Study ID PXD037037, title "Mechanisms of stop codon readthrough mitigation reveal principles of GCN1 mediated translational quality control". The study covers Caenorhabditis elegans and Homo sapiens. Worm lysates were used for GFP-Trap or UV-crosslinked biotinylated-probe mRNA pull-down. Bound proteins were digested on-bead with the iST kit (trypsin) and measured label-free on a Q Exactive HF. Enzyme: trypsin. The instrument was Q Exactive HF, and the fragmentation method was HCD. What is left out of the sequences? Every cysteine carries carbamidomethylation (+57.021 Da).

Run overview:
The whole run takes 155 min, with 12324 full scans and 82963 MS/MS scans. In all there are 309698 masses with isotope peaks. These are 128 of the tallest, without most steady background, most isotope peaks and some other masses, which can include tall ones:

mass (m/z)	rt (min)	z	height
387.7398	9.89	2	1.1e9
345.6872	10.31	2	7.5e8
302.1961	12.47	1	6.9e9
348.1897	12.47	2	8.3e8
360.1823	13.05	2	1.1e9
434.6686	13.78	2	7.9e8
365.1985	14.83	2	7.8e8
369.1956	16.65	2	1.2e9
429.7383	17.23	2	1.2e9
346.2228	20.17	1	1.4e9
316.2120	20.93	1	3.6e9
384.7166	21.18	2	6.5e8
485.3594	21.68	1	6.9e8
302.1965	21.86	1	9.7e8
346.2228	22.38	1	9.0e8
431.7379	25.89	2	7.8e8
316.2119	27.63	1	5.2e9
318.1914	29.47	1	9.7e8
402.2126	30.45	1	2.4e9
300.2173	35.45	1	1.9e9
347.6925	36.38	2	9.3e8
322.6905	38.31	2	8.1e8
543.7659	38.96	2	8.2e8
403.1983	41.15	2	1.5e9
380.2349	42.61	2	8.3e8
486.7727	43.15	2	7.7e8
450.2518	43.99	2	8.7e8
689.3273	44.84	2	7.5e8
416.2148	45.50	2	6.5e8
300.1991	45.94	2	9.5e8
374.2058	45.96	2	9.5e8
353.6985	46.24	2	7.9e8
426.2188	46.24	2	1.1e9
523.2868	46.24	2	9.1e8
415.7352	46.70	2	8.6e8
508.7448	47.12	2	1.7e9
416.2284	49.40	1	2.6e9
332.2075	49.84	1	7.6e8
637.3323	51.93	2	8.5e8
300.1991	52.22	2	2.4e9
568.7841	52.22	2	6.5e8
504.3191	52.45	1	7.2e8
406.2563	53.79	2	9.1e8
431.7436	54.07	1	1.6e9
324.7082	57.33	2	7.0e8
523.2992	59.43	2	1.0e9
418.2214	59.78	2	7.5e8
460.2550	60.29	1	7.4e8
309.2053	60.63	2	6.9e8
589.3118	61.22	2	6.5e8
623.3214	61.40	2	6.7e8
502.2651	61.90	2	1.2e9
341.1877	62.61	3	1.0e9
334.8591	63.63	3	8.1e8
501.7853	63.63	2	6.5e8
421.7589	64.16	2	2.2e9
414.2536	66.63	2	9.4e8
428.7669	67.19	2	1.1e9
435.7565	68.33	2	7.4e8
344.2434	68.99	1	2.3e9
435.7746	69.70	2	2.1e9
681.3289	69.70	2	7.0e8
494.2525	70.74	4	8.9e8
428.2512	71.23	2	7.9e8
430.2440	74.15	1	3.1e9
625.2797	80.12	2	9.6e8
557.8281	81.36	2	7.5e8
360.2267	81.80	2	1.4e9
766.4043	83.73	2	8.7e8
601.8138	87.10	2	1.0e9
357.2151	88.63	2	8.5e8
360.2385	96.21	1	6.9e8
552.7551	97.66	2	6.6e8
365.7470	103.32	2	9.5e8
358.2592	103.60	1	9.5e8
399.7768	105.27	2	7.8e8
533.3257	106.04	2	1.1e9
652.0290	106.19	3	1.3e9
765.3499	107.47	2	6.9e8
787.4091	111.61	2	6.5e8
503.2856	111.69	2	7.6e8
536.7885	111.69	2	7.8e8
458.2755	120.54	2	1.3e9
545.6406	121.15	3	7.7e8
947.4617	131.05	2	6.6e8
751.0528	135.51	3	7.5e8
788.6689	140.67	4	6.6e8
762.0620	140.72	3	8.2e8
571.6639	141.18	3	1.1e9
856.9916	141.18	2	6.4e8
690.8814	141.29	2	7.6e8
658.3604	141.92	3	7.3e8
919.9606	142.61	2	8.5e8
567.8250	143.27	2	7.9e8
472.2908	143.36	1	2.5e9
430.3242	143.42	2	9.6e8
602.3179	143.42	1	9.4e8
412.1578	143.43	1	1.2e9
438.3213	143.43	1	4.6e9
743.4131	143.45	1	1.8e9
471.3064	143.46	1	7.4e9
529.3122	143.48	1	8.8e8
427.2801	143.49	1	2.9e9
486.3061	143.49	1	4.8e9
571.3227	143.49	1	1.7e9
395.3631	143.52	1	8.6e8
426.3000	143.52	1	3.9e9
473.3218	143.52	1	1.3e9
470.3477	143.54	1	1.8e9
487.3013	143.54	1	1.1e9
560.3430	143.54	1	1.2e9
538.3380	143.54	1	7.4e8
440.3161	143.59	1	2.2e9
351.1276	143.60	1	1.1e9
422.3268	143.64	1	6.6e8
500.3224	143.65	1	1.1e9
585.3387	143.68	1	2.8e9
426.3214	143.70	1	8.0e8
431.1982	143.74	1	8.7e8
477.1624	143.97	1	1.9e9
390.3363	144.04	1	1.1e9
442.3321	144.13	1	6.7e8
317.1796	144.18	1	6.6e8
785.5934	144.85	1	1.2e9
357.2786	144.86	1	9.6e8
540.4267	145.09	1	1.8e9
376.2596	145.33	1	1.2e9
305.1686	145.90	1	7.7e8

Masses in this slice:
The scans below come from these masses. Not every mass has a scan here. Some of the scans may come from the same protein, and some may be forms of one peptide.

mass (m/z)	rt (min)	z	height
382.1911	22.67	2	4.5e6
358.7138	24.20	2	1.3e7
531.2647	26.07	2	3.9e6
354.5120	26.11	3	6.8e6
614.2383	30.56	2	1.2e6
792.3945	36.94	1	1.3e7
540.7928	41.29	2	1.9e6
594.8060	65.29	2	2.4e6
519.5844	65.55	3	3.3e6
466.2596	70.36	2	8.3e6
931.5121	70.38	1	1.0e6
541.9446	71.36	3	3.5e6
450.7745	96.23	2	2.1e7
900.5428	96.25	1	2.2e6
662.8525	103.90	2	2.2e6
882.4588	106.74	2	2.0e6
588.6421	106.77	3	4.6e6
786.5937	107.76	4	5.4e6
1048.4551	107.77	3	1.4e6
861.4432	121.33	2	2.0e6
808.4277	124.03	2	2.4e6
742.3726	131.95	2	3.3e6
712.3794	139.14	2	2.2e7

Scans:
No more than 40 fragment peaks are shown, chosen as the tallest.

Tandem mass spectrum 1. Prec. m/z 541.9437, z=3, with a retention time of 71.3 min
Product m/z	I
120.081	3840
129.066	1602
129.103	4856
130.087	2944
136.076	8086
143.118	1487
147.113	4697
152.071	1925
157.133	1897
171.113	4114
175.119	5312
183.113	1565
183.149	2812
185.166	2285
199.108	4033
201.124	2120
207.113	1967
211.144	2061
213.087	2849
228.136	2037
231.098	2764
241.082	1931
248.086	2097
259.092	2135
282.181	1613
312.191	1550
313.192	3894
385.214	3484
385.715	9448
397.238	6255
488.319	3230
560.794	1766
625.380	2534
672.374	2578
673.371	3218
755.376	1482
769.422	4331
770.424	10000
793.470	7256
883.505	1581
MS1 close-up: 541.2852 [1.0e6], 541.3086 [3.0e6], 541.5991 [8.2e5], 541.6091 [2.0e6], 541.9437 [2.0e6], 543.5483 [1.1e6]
Labelled peaks:
m/z 175.12: y(1)
m/z 488.32: y(4)
m/z 625.38: y(5)
m/z 313.19: y(5) 2+
m/z 793.47: y(7)
m/z 397.24: y(7) 2+
m/z 259.09: b(2)
m/z 560.79: y(10)-NH3 2+
m/z 241.08: b(2)-H2O
m/z 231.10: a(2)
Peptide candidates:
1. EELNQTDPAHSIIR via the M+1 peak (confidence 0.85)
Source protein: Survival of motor neuron-related-splicing factor 30 (tdrd-3, Q965Q9)

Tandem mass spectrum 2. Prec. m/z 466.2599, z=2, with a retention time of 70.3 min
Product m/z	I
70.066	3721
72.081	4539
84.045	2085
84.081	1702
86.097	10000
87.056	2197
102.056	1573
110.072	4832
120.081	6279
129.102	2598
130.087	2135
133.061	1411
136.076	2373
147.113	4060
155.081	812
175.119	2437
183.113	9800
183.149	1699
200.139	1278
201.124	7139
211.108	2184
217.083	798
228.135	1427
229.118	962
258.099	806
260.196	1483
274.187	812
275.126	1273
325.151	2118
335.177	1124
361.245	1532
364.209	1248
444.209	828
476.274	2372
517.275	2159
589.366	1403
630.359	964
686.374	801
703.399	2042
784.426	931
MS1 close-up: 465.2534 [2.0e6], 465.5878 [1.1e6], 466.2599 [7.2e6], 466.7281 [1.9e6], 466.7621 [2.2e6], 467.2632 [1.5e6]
Labelled peaks:
m/z 147.11: y(1)
m/z 260.20: y(2)
m/z 361.25: y(3)
m/z 476.27: y(4)
m/z 703.40: y(6)
m/z 229.12: b(2)
m/z 129.10: y(1)-H2O
m/z 130.09: y(1)-NH3
m/z 686.37: y(6)-NH3
m/z 211.11: b(2)-H2O
m/z 325.15: b(3)-H2O
m/z 102.06: a(1)
m/z 201.12: a(2)
m/z 200.14: internal NL-CO
m/z 217.08: internal DT
m/z 228.14: internal NL
m/z 444.21: internal NLDT
m/z 72.08: imm(V)
m/z 84.05: imm(E-H2O)
m/z 84.08: imm(K-NH3)
m/z 86.10: imm(L/I)
m/z 87.06: imm(N)
Peptide candidates:
1. EVNLDTLK (confidence 0.99)
Source protein: Glutaredoxin domain-containing protein (glrx-21, Q9N4P2)

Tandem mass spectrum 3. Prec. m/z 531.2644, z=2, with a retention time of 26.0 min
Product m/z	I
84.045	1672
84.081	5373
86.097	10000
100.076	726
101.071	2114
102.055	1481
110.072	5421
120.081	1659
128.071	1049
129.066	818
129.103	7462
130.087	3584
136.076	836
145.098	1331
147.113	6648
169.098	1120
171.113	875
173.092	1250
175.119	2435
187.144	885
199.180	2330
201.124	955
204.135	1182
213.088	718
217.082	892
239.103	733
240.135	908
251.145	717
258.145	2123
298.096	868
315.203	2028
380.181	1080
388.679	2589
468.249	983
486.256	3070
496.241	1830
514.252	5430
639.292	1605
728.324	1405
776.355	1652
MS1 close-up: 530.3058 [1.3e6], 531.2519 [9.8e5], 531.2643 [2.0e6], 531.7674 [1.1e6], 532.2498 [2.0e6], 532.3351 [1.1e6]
Labelled peaks:
m/z 147.11: y(1)
m/z 240.14: y(4) 2+
m/z 639.29: y(5)
m/z 776.36: y(6)
m/z 388.68: y(6) 2+
m/z 173.09: b(2)
m/z 129.10: y(1)-H2O
m/z 130.09: y(1)-NH3
m/z 258.15: y(2)-NH3
m/z 145.10: a(2)
m/z 298.10: internal HC
m/z 84.05: imm(Q-NH3)
m/z 84.08: imm(K-NH3)
m/z 86.10: imm(L/I)
m/z 101.07: imm(Q)
m/z 110.07: imm(H)
m/z 120.08: imm(F)
Peptide candidates:
1. ATIHCGFQK (confidence 0.99)
Source protein: TransThyretin-Related family domain (ttr-34, A3FPK9)

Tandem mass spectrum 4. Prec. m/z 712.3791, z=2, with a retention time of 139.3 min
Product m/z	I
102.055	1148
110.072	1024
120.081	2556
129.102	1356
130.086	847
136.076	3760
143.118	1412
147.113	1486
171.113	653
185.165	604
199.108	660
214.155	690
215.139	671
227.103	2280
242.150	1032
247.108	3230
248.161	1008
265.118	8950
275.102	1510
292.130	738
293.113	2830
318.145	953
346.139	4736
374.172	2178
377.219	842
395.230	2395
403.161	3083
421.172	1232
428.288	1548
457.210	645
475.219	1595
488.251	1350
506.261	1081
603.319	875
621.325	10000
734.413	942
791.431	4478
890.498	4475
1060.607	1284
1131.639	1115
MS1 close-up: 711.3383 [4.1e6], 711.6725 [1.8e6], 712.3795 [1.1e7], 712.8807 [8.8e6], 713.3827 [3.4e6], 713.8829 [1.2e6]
Labelled peaks:
m/z 147.11: y(1)
m/z 248.16: y(2)
m/z 395.23: y(3)
m/z 621.33: y(5)
m/z 734.41: y(6)
m/z 791.43: y(7)
m/z 890.50: y(8)
m/z 1060.61: y(10)
m/z 1131.64: y(11)
m/z 293.11: b(2)
m/z 421.17: b(4)
m/z 129.10: y(1)-H2O
m/z 130.09: y(1)-NH3
m/z 377.22: y(3)-H2O
m/z 506.26: y(4)-H2O
m/z 603.32: y(5)-H2O
m/z 275.10: b(2)-H2O
m/z 346.14: b(3)-H2O
m/z 403.16: b(4)-H2O
m/z 102.06: a(1)
m/z 265.12: a(2)
m/z 143.12: internal GI-CO
m/z 171.11: internal GI
m/z 199.11: internal PE-CO
m/z 227.10: internal PE
m/z 242.15: internal AGI
m/z 292.13: internal YAG
m/z 374.17: internal PEF
m/z 475.22: internal PEFT
m/z 120.08: imm(F)
m/z 136.08: imm(Y)
Peptide candidates:
1. EYAGIVGLPEFTK (confidence 0.99)
Source protein: Aspartate aminotransferase (got-2.2, Q17994)

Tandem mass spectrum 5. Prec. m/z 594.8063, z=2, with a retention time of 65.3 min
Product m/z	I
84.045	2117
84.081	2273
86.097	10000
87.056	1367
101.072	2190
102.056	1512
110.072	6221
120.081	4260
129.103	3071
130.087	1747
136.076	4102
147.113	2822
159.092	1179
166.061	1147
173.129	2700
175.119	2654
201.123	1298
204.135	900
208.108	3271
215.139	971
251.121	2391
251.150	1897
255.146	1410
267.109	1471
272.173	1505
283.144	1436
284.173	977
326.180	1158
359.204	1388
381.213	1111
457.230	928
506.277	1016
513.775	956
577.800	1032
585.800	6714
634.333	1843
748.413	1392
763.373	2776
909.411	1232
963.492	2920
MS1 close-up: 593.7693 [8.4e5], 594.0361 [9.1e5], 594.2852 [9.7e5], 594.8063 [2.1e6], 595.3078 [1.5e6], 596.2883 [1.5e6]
Labelled peaks:
m/z 175.12: y(1)
m/z 272.17: y(2)
m/z 359.20: y(3)
m/z 506.28: y(4)
m/z 634.33: y(5)
m/z 763.37: y(6)
m/z 963.49: y(8)
m/z 255.15: y(2)-NH3
m/z 208.11: b(2)-H2O
m/z 101.07: a(1)
m/z 585.80: p-H2O 2+
m/z 84.05: imm(E-H2O)
m/z 102.06: imm(E)
m/z 120.08: imm(F)
Peptide candidates:
1. QPTVEQFSPR (confidence 0.99)
Source protein: Retinoblastoma-binding protein homolog 5 (rbbp-5, Q09309)

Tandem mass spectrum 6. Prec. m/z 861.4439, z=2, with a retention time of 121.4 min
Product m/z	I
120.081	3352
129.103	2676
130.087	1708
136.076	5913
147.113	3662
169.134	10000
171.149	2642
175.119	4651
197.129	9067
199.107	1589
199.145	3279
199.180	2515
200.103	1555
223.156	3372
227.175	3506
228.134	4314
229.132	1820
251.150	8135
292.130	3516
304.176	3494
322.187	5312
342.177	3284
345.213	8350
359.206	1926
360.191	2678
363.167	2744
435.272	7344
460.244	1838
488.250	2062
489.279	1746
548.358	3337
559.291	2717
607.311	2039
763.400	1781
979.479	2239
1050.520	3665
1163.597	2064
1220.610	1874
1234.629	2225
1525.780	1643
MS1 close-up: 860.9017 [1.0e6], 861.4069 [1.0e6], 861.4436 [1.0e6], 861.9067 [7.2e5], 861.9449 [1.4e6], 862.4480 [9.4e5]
Labelled peaks:
m/z 147.11: y(1)
m/z 345.21: y(3)
m/z 460.24: y(4)
m/z 607.31: y(5)
m/z 763.40: y(7)
m/z 979.48: y(9)
m/z 1050.52: y(10)
m/z 1163.60: y(11)
m/z 1234.63: y(12)
m/z 1525.78: y(14)
m/z 197.13: b(2)
m/z 360.19: b(3)
m/z 488.25: b(4)
m/z 559.29: b(5)
m/z 129.10: y(1)-H2O
m/z 130.09: y(1)-NH3
m/z 342.18: b(3)-H2O
m/z 169.13: a(2)
m/z 199.11: internal PT
m/z 200.10: internal QA
m/z 292.13: internal YQ
m/z 363.17: internal YQA
m/z 120.08: imm(F)
m/z 136.08: imm(Y)
Peptide candidates:
1. PVYQAIASEGVFDPTK (confidence 0.99)
Source protein: VAB-10A protein (G5EEC3)

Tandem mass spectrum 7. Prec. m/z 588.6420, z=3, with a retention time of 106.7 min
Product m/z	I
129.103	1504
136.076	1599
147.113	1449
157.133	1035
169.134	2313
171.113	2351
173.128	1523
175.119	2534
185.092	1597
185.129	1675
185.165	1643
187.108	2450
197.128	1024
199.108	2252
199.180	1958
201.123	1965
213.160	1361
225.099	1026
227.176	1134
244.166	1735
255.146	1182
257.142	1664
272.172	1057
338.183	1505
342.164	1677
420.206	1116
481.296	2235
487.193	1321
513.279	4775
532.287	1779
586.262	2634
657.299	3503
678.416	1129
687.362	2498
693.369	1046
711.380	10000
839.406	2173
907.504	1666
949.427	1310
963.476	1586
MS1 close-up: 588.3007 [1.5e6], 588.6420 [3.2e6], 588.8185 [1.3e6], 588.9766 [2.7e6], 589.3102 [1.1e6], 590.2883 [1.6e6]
Labelled peaks:
m/z 175.12: y(1)
m/z 272.17: y(2)
m/z 513.28: y(5)
m/z 257.14: y(5) 2+
m/z 711.38: y(7)
m/z 907.50: y(9)
m/z 225.10: b(2)
m/z 487.19: b(4)
m/z 586.26: b(5)
m/z 657.30: b(6)
m/z 255.15: y(2)-NH3
m/z 693.37: y(7)-H2O
m/z 839.41: b(8)-H2O
m/z 420.21: b(8)-H2O 2+
m/z 157.13: internal AL-CO
m/z 169.13: internal PV-CO
m/z 171.11: internal VA
m/z 173.13: internal LS-CO
m/z 185.09: internal SP
m/z 185.13: internal AL
m/z 197.13: internal PV
m/z 199.11: internal PT
m/z 201.12: internal LS
Peptide candidates:
1. HSFDVALSPVPTPGSPR (confidence 0.99)
Source protein: Mannosyl-oligosaccharide glucosidase (mogs-1, Q19426)

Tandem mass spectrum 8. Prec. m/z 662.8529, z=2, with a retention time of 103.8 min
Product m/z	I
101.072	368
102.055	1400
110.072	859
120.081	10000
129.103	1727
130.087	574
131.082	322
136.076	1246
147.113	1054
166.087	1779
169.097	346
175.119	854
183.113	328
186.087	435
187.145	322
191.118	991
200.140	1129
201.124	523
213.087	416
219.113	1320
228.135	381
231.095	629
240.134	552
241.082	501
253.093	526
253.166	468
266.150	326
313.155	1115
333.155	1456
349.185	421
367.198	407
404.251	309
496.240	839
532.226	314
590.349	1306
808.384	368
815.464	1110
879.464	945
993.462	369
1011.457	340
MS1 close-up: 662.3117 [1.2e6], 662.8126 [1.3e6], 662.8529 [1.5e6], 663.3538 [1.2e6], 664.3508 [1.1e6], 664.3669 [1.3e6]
Labelled peaks:
m/z 147.11: y(1)
m/z 404.25: y(4)
m/z 879.46: y(9)
m/z 219.11: b(2)
m/z 333.16: b(3)
m/z 129.10: y(1)-H2O
m/z 130.09: y(1)-NH3
m/z 367.20: y(7)-H2O 2+
m/z 815.46: y(9)-CH4SO
m/z 191.12: a(2)
m/z 183.11: internal LS-H2O
m/z 186.09: internal AN
m/z 200.14: internal NI-CO
m/z 201.12: internal LS
m/z 228.14: internal NI
m/z 120.08: imm(F)
Peptide candidates:
1. FANIGASM(ox)LSGLK (confidence 0.90)
Source protein: Major facilitator superfamily (MFS) profile domain-containing protein (C46C2.2, Q18655)

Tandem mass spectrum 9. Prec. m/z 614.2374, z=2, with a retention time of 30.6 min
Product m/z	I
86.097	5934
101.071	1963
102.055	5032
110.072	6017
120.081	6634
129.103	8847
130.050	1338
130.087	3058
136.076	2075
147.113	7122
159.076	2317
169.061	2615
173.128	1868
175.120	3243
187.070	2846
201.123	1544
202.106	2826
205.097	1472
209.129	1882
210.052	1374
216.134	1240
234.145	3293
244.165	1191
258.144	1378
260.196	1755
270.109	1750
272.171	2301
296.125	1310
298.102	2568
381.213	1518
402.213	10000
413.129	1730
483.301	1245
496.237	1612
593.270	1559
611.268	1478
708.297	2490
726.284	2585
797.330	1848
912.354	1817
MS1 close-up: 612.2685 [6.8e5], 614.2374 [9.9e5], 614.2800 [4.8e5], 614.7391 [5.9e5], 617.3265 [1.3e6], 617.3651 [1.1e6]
Labelled peaks:
m/z 147.11: y(1)
m/z 234.15: y(2)
m/z 381.21: y(3)
m/z 496.24: y(4)
m/z 611.27: y(5)
m/z 726.28: y(6)
m/z 797.33: y(7)
m/z 912.35: y(8)
m/z 187.07: b(2)
m/z 129.10: y(1)-H2O
m/z 130.09: y(1)-NH3
m/z 216.13: y(2)-H2O
m/z 708.30: y(6)-H2O
m/z 169.06: b(2)-H2O
m/z 298.10: b(3)-H2O
m/z 413.13: b(4)-H2O
m/z 102.06: a(1)
m/z 159.08: a(2)
m/z 120.08: imm(F)
Peptide candidates:
1. EGEDADDDFSK (confidence 0.99)
Source protein: Survival of motor neuron-related-splicing factor 30 (tdrd-3, Q965Q9)

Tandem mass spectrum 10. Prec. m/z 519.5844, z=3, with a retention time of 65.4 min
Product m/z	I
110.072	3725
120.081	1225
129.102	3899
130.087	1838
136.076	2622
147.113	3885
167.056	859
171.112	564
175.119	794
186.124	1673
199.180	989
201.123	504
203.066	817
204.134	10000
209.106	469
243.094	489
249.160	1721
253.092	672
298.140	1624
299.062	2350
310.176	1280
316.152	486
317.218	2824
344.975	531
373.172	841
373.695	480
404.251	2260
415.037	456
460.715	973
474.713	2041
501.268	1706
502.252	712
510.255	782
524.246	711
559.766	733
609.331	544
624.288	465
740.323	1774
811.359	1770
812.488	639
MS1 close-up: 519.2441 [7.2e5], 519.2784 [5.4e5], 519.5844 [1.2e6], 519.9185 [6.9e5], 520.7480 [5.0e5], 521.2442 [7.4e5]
Labelled peaks:
m/z 147.11: y(1)
m/z 310.18: y(2)
m/z 510.26: y(4)
m/z 609.33: y(5)
m/z 373.70: y(6) 2+
m/z 740.32: b(6)
m/z 811.36: b(7)
m/z 474.71: b(8) 2+
m/z 524.25: b(9) 2+
m/z 559.77: b(10) 2+
m/z 624.29: b(11) 2+
m/z 129.10: y(1)-H2O
m/z 130.09: y(1)-NH3
m/z 110.07: imm(H)
m/z 136.08: imm(Y)
Peptide candidates:
1. (pyro)-QRDELDAHVAEYK (confidence 0.99)
Source protein: 2-oxoisovalerate dehydrogenase subunit alpha, mitochondrial (bckd-1A, O45924)

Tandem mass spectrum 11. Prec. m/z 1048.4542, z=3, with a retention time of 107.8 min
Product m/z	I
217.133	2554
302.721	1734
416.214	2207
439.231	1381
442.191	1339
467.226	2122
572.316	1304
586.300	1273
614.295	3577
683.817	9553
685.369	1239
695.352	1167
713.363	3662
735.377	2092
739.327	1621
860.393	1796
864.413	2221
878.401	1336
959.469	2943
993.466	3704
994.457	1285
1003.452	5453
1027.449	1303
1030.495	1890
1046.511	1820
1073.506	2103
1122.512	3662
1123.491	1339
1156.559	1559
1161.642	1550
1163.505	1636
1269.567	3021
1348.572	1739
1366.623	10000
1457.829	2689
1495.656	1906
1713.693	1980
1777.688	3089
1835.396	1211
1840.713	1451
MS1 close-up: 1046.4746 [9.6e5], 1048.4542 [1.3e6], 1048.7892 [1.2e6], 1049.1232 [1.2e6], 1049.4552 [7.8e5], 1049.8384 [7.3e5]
Labelled peaks:
m/z 416.21: y(4)
m/z 572.32: y(5)
m/z 735.38: y(6)
m/z 864.41: y(7)
m/z 993.47: y(8)
m/z 1122.51: y(9)
m/z 1269.57: y(10)
m/z 1366.62: y(11)
m/z 683.82: y(11) 2+
m/z 1495.66: y(12)
m/z 467.23: b(4)
m/z 614.30: b(5)
m/z 713.36: b(6)
m/z 860.39: b(7)
m/z 959.47: b(8)
m/z 1073.51: b(9)
m/z 1777.69: b(15)
m/z 739.33: y(12)-H2O 2+
m/z 695.35: b(6)-H2O
m/z 1156.56: b(10)-H2O
m/z 439.23: a(4)
m/z 586.30: a(5)
m/z 685.37: a(6)
Peptide candidates:
1. LSEHFVM(ox)VNTEDDDEPFEEEYRPDGK (confidence 0.99)
Source protein: Thioredoxin domain-containing protein (txdc-12.1, Q9NA78)

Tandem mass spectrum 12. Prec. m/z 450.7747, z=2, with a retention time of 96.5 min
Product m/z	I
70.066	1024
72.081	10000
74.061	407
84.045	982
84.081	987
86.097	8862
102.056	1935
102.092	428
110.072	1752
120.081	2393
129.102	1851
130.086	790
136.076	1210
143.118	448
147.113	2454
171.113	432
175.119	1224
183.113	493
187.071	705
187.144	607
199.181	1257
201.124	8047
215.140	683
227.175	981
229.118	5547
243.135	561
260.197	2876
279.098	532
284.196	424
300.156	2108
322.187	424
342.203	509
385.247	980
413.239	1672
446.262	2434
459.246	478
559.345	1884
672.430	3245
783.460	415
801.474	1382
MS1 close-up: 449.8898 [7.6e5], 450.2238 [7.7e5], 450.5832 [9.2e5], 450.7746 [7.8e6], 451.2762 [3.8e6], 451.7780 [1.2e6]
Labelled peaks:
m/z 147.11: y(1)
m/z 260.20: y(2)
m/z 446.26: y(4)
m/z 559.35: y(5)
m/z 672.43: y(6)
m/z 801.47: y(7)
m/z 229.12: b(2)
m/z 342.20: b(3)
m/z 129.10: y(1)-H2O
m/z 130.09: y(1)-NH3
m/z 783.46: y(7)-H2O
m/z 201.12: a(2)
m/z 143.12: internal LG-CO
m/z 171.11: internal LG
m/z 187.07: internal GE
m/z 199.18: internal LL-CO
m/z 215.14: internal EL-CO
m/z 227.18: internal LL
m/z 243.14: internal EL
m/z 284.20: internal LLG
m/z 300.16: internal LGE
m/z 413.24: internal ELLG
m/z 72.08: imm(V)
m/z 84.05: imm(E-H2O)
m/z 84.08: imm(K-NH3)
m/z 86.10: imm(L/I)
m/z 102.06: imm(E)
Peptide candidates:
1. VELLGEIK (confidence 0.99)
Source protein: Probable dolichol-phosphate mannosyltransferase subunit 3 (dpm-3, Q9XVV5)

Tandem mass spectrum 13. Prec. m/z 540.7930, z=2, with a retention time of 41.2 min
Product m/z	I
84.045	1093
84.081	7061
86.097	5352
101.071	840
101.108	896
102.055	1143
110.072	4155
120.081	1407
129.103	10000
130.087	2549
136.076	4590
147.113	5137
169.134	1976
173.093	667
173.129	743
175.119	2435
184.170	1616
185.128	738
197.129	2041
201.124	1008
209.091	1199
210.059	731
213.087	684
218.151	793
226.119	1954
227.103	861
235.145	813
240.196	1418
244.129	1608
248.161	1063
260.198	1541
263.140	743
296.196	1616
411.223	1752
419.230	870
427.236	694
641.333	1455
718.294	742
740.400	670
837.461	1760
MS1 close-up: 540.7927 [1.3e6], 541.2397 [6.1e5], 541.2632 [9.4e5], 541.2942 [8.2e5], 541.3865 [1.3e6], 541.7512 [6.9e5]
Labelled peaks:
m/z 147.11: y(1)
m/z 248.16: y(2)
m/z 411.22: y(3)
m/z 641.33: y(5)
m/z 740.40: y(6)
m/z 837.46: y(7)
m/z 419.23: y(7) 2+
m/z 244.13: b(2)
m/z 129.10: y(1)-H2O
m/z 130.09: y(1)-NH3
m/z 226.12: b(2)-H2O
m/z 227.10: b(2)-NH3
m/z 101.11: a(1)
m/z 296.20: internal PVV
m/z 427.24: internal PVVM
m/z 84.08: imm(K-NH3)
m/z 136.08: imm(Y)
Peptide candidates:
1. KDPVVMYTK (confidence 0.99)
Source protein: Glutaredoxin domain-containing protein (glrx-21, Q9N4P2)

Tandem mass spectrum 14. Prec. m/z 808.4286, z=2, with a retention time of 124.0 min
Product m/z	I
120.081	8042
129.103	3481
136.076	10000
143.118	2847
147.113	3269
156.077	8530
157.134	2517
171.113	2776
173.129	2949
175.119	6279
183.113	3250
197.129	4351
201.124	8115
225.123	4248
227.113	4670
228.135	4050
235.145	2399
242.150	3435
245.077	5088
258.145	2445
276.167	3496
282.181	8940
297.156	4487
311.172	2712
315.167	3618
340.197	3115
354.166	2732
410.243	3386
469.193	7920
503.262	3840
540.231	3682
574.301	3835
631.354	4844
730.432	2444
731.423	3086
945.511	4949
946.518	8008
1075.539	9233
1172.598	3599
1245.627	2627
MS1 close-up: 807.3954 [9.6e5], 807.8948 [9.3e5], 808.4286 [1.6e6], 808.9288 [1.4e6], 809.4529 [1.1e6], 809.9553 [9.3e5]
Labelled peaks:
m/z 156.08: y(1)
m/z 227.11: y(2)
m/z 340.20: y(3)
m/z 503.26: y(4)
m/z 574.30: y(5)
m/z 1245.63: y(12)
m/z 201.12: b(2)
m/z 183.11: b(2)-H2O
m/z 282.18: b(3)-H2O
m/z 410.24: b(5)-H2O
m/z 173.13: a(2)
m/z 228.14: internal VAG
m/z 242.15: internal AGI
m/z 258.15: internal SVA
m/z 315.17: internal SVAG
m/z 136.08: imm(Y)
Peptide candidates:
1. ISVAGISSNNVAYLAH (confidence 0.90)
Source protein: Aspartate aminotransferase (got-2.2, Q17994)

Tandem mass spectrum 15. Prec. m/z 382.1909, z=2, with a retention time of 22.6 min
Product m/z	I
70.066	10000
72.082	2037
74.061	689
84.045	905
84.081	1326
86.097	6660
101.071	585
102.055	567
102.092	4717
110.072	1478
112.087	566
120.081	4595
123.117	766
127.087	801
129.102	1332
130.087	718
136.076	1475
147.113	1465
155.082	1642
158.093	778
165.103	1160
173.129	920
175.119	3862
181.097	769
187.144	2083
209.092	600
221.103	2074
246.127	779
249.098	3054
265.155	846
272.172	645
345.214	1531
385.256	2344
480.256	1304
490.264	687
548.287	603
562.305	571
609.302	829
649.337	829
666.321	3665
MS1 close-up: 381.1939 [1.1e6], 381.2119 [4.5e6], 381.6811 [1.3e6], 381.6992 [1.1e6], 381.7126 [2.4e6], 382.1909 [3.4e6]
Labelled peaks:
m/z 175.12: y(1)
m/z 480.26: y(4)
m/z 609.30: y(5)
m/z 666.32: y(6)
m/z 155.08: b(2)
m/z 158.09: y(1)-NH3
m/z 127.09: a(2)
m/z 70.07: imm(P)
m/z 84.05: imm(E-H2O)
m/z 102.06: imm(E)
m/z 112.09: imm(R-NH3)
m/z 120.08: imm(F)
Peptide candidates:
1. PGEAFSR (confidence 0.95)
Source protein: Uncharacterized protein C45G9.5 (C45G9.5, Q09278)

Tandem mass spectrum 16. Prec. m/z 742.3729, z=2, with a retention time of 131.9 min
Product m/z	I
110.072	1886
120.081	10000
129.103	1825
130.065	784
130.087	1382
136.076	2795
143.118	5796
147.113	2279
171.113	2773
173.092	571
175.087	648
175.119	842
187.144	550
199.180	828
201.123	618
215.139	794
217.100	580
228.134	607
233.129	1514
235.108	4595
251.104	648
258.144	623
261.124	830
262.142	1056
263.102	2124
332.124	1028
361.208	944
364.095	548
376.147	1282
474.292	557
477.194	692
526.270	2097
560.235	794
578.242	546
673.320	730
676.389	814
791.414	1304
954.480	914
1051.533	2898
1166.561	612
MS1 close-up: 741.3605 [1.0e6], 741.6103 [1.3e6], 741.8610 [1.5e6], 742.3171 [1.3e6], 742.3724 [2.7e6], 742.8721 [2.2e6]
Labelled peaks:
m/z 147.11: y(1)
m/z 262.14: y(2)
m/z 361.21: y(3)
m/z 474.29: y(4)
m/z 676.39: y(6)
m/z 791.41: y(7)
m/z 954.48: y(8)
m/z 1051.53: y(9)
m/z 526.27: y(9) 2+
m/z 1166.56: y(10)
m/z 171.11: b(2)
m/z 129.10: y(1)-H2O
m/z 130.09: y(1)-NH3
m/z 143.12: a(2)
m/z 187.14: internal TI-CO
m/z 215.14: internal TI
m/z 233.13: internal PY-CO
m/z 235.11: internal FD-CO
m/z 261.12: internal PY
m/z 263.10: internal FD
m/z 578.24: internal PYDTT
m/z 120.08: imm(F)
m/z 136.08: imm(Y)
Peptide candidates:
1. GLFDPYDTTIVDK (confidence 0.99)
Source protein: VAB-10A protein (G5EEC3)

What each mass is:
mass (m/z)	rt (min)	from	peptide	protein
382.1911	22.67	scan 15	PGEAFSR	C45G9.5
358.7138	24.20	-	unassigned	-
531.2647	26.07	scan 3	ATIHCGFQK	ttr-34
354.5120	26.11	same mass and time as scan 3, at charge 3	ATIHCGFQK	ttr-34
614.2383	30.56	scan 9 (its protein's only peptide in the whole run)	EGEDADDDFSK	tdrd-3 (rests on one peptide)
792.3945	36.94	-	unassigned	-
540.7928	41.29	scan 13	KDPVVMYTK	glrx-21
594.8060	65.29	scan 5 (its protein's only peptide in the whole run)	QPTVEQFSPR	rbbp-5 (rests on one peptide)
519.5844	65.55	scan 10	(pyro)-QRDELDAHVAEYK	bckd-1A
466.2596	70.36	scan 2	EVNLDTLK	glrx-21
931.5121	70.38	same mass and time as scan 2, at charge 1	EVNLDTLK	glrx-21
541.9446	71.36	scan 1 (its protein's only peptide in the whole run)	EELNQTDPAHSIIR via the M+1 peak	tdrd-3 (rests on one peptide)
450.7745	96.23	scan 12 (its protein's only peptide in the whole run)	VELLGEIK	dpm-3 (rests on one peptide)
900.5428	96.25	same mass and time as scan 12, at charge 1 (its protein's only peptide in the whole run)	VELLGEIK	dpm-3 (rests on one peptide)
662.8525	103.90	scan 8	FANIGASM(ox)LSGLK	C46C2.2
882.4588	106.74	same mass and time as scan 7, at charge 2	HSFDVALSPVPTPGSPR	mogs-1
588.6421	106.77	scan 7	HSFDVALSPVPTPGSPR	mogs-1
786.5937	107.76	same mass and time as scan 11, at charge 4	LSEHFVM(ox)VNTEDDDEPFEEEYRPDGK	txdc-12.1
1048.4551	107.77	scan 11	LSEHFVM(ox)VNTEDDDEPFEEEYRPDGK	txdc-12.1
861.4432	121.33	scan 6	PVYQAIASEGVFDPTK	VAB-10A protein (G5EEC3)
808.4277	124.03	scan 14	ISVAGISSNNVAYLAH	got-2.2
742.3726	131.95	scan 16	GLFDPYDTTIVDK	VAB-10A protein (G5EEC3)
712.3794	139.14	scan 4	EYAGIVGLPEFTK	got-2.2

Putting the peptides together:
- Scans 1 and 9: 2 peptides of Survival of motor neuron-related-splicing factor 30 (tdrd-3, Q965Q9). These scans cover residues 81-94 and 212-222 of its 605 residues.
- Scans 2 and 13: 2 peptides of Glutaredoxin domain-containing protein (glrx-21, Q9N4P2). These scans cover residues 19-27 and 49-56 of its 119 residues.
- Scans 4 and 14: 2 peptides of Aspartate aminotransferase (got-2.2, Q17994). These scans cover residues 80-92 and 392-407 of its 414 residues.
- Scans 6 and 16: 2 peptides of VAB-10A protein (G5EEC3). These scans cover residues 2489-2501 and 2907-2922 of its 3436 residues.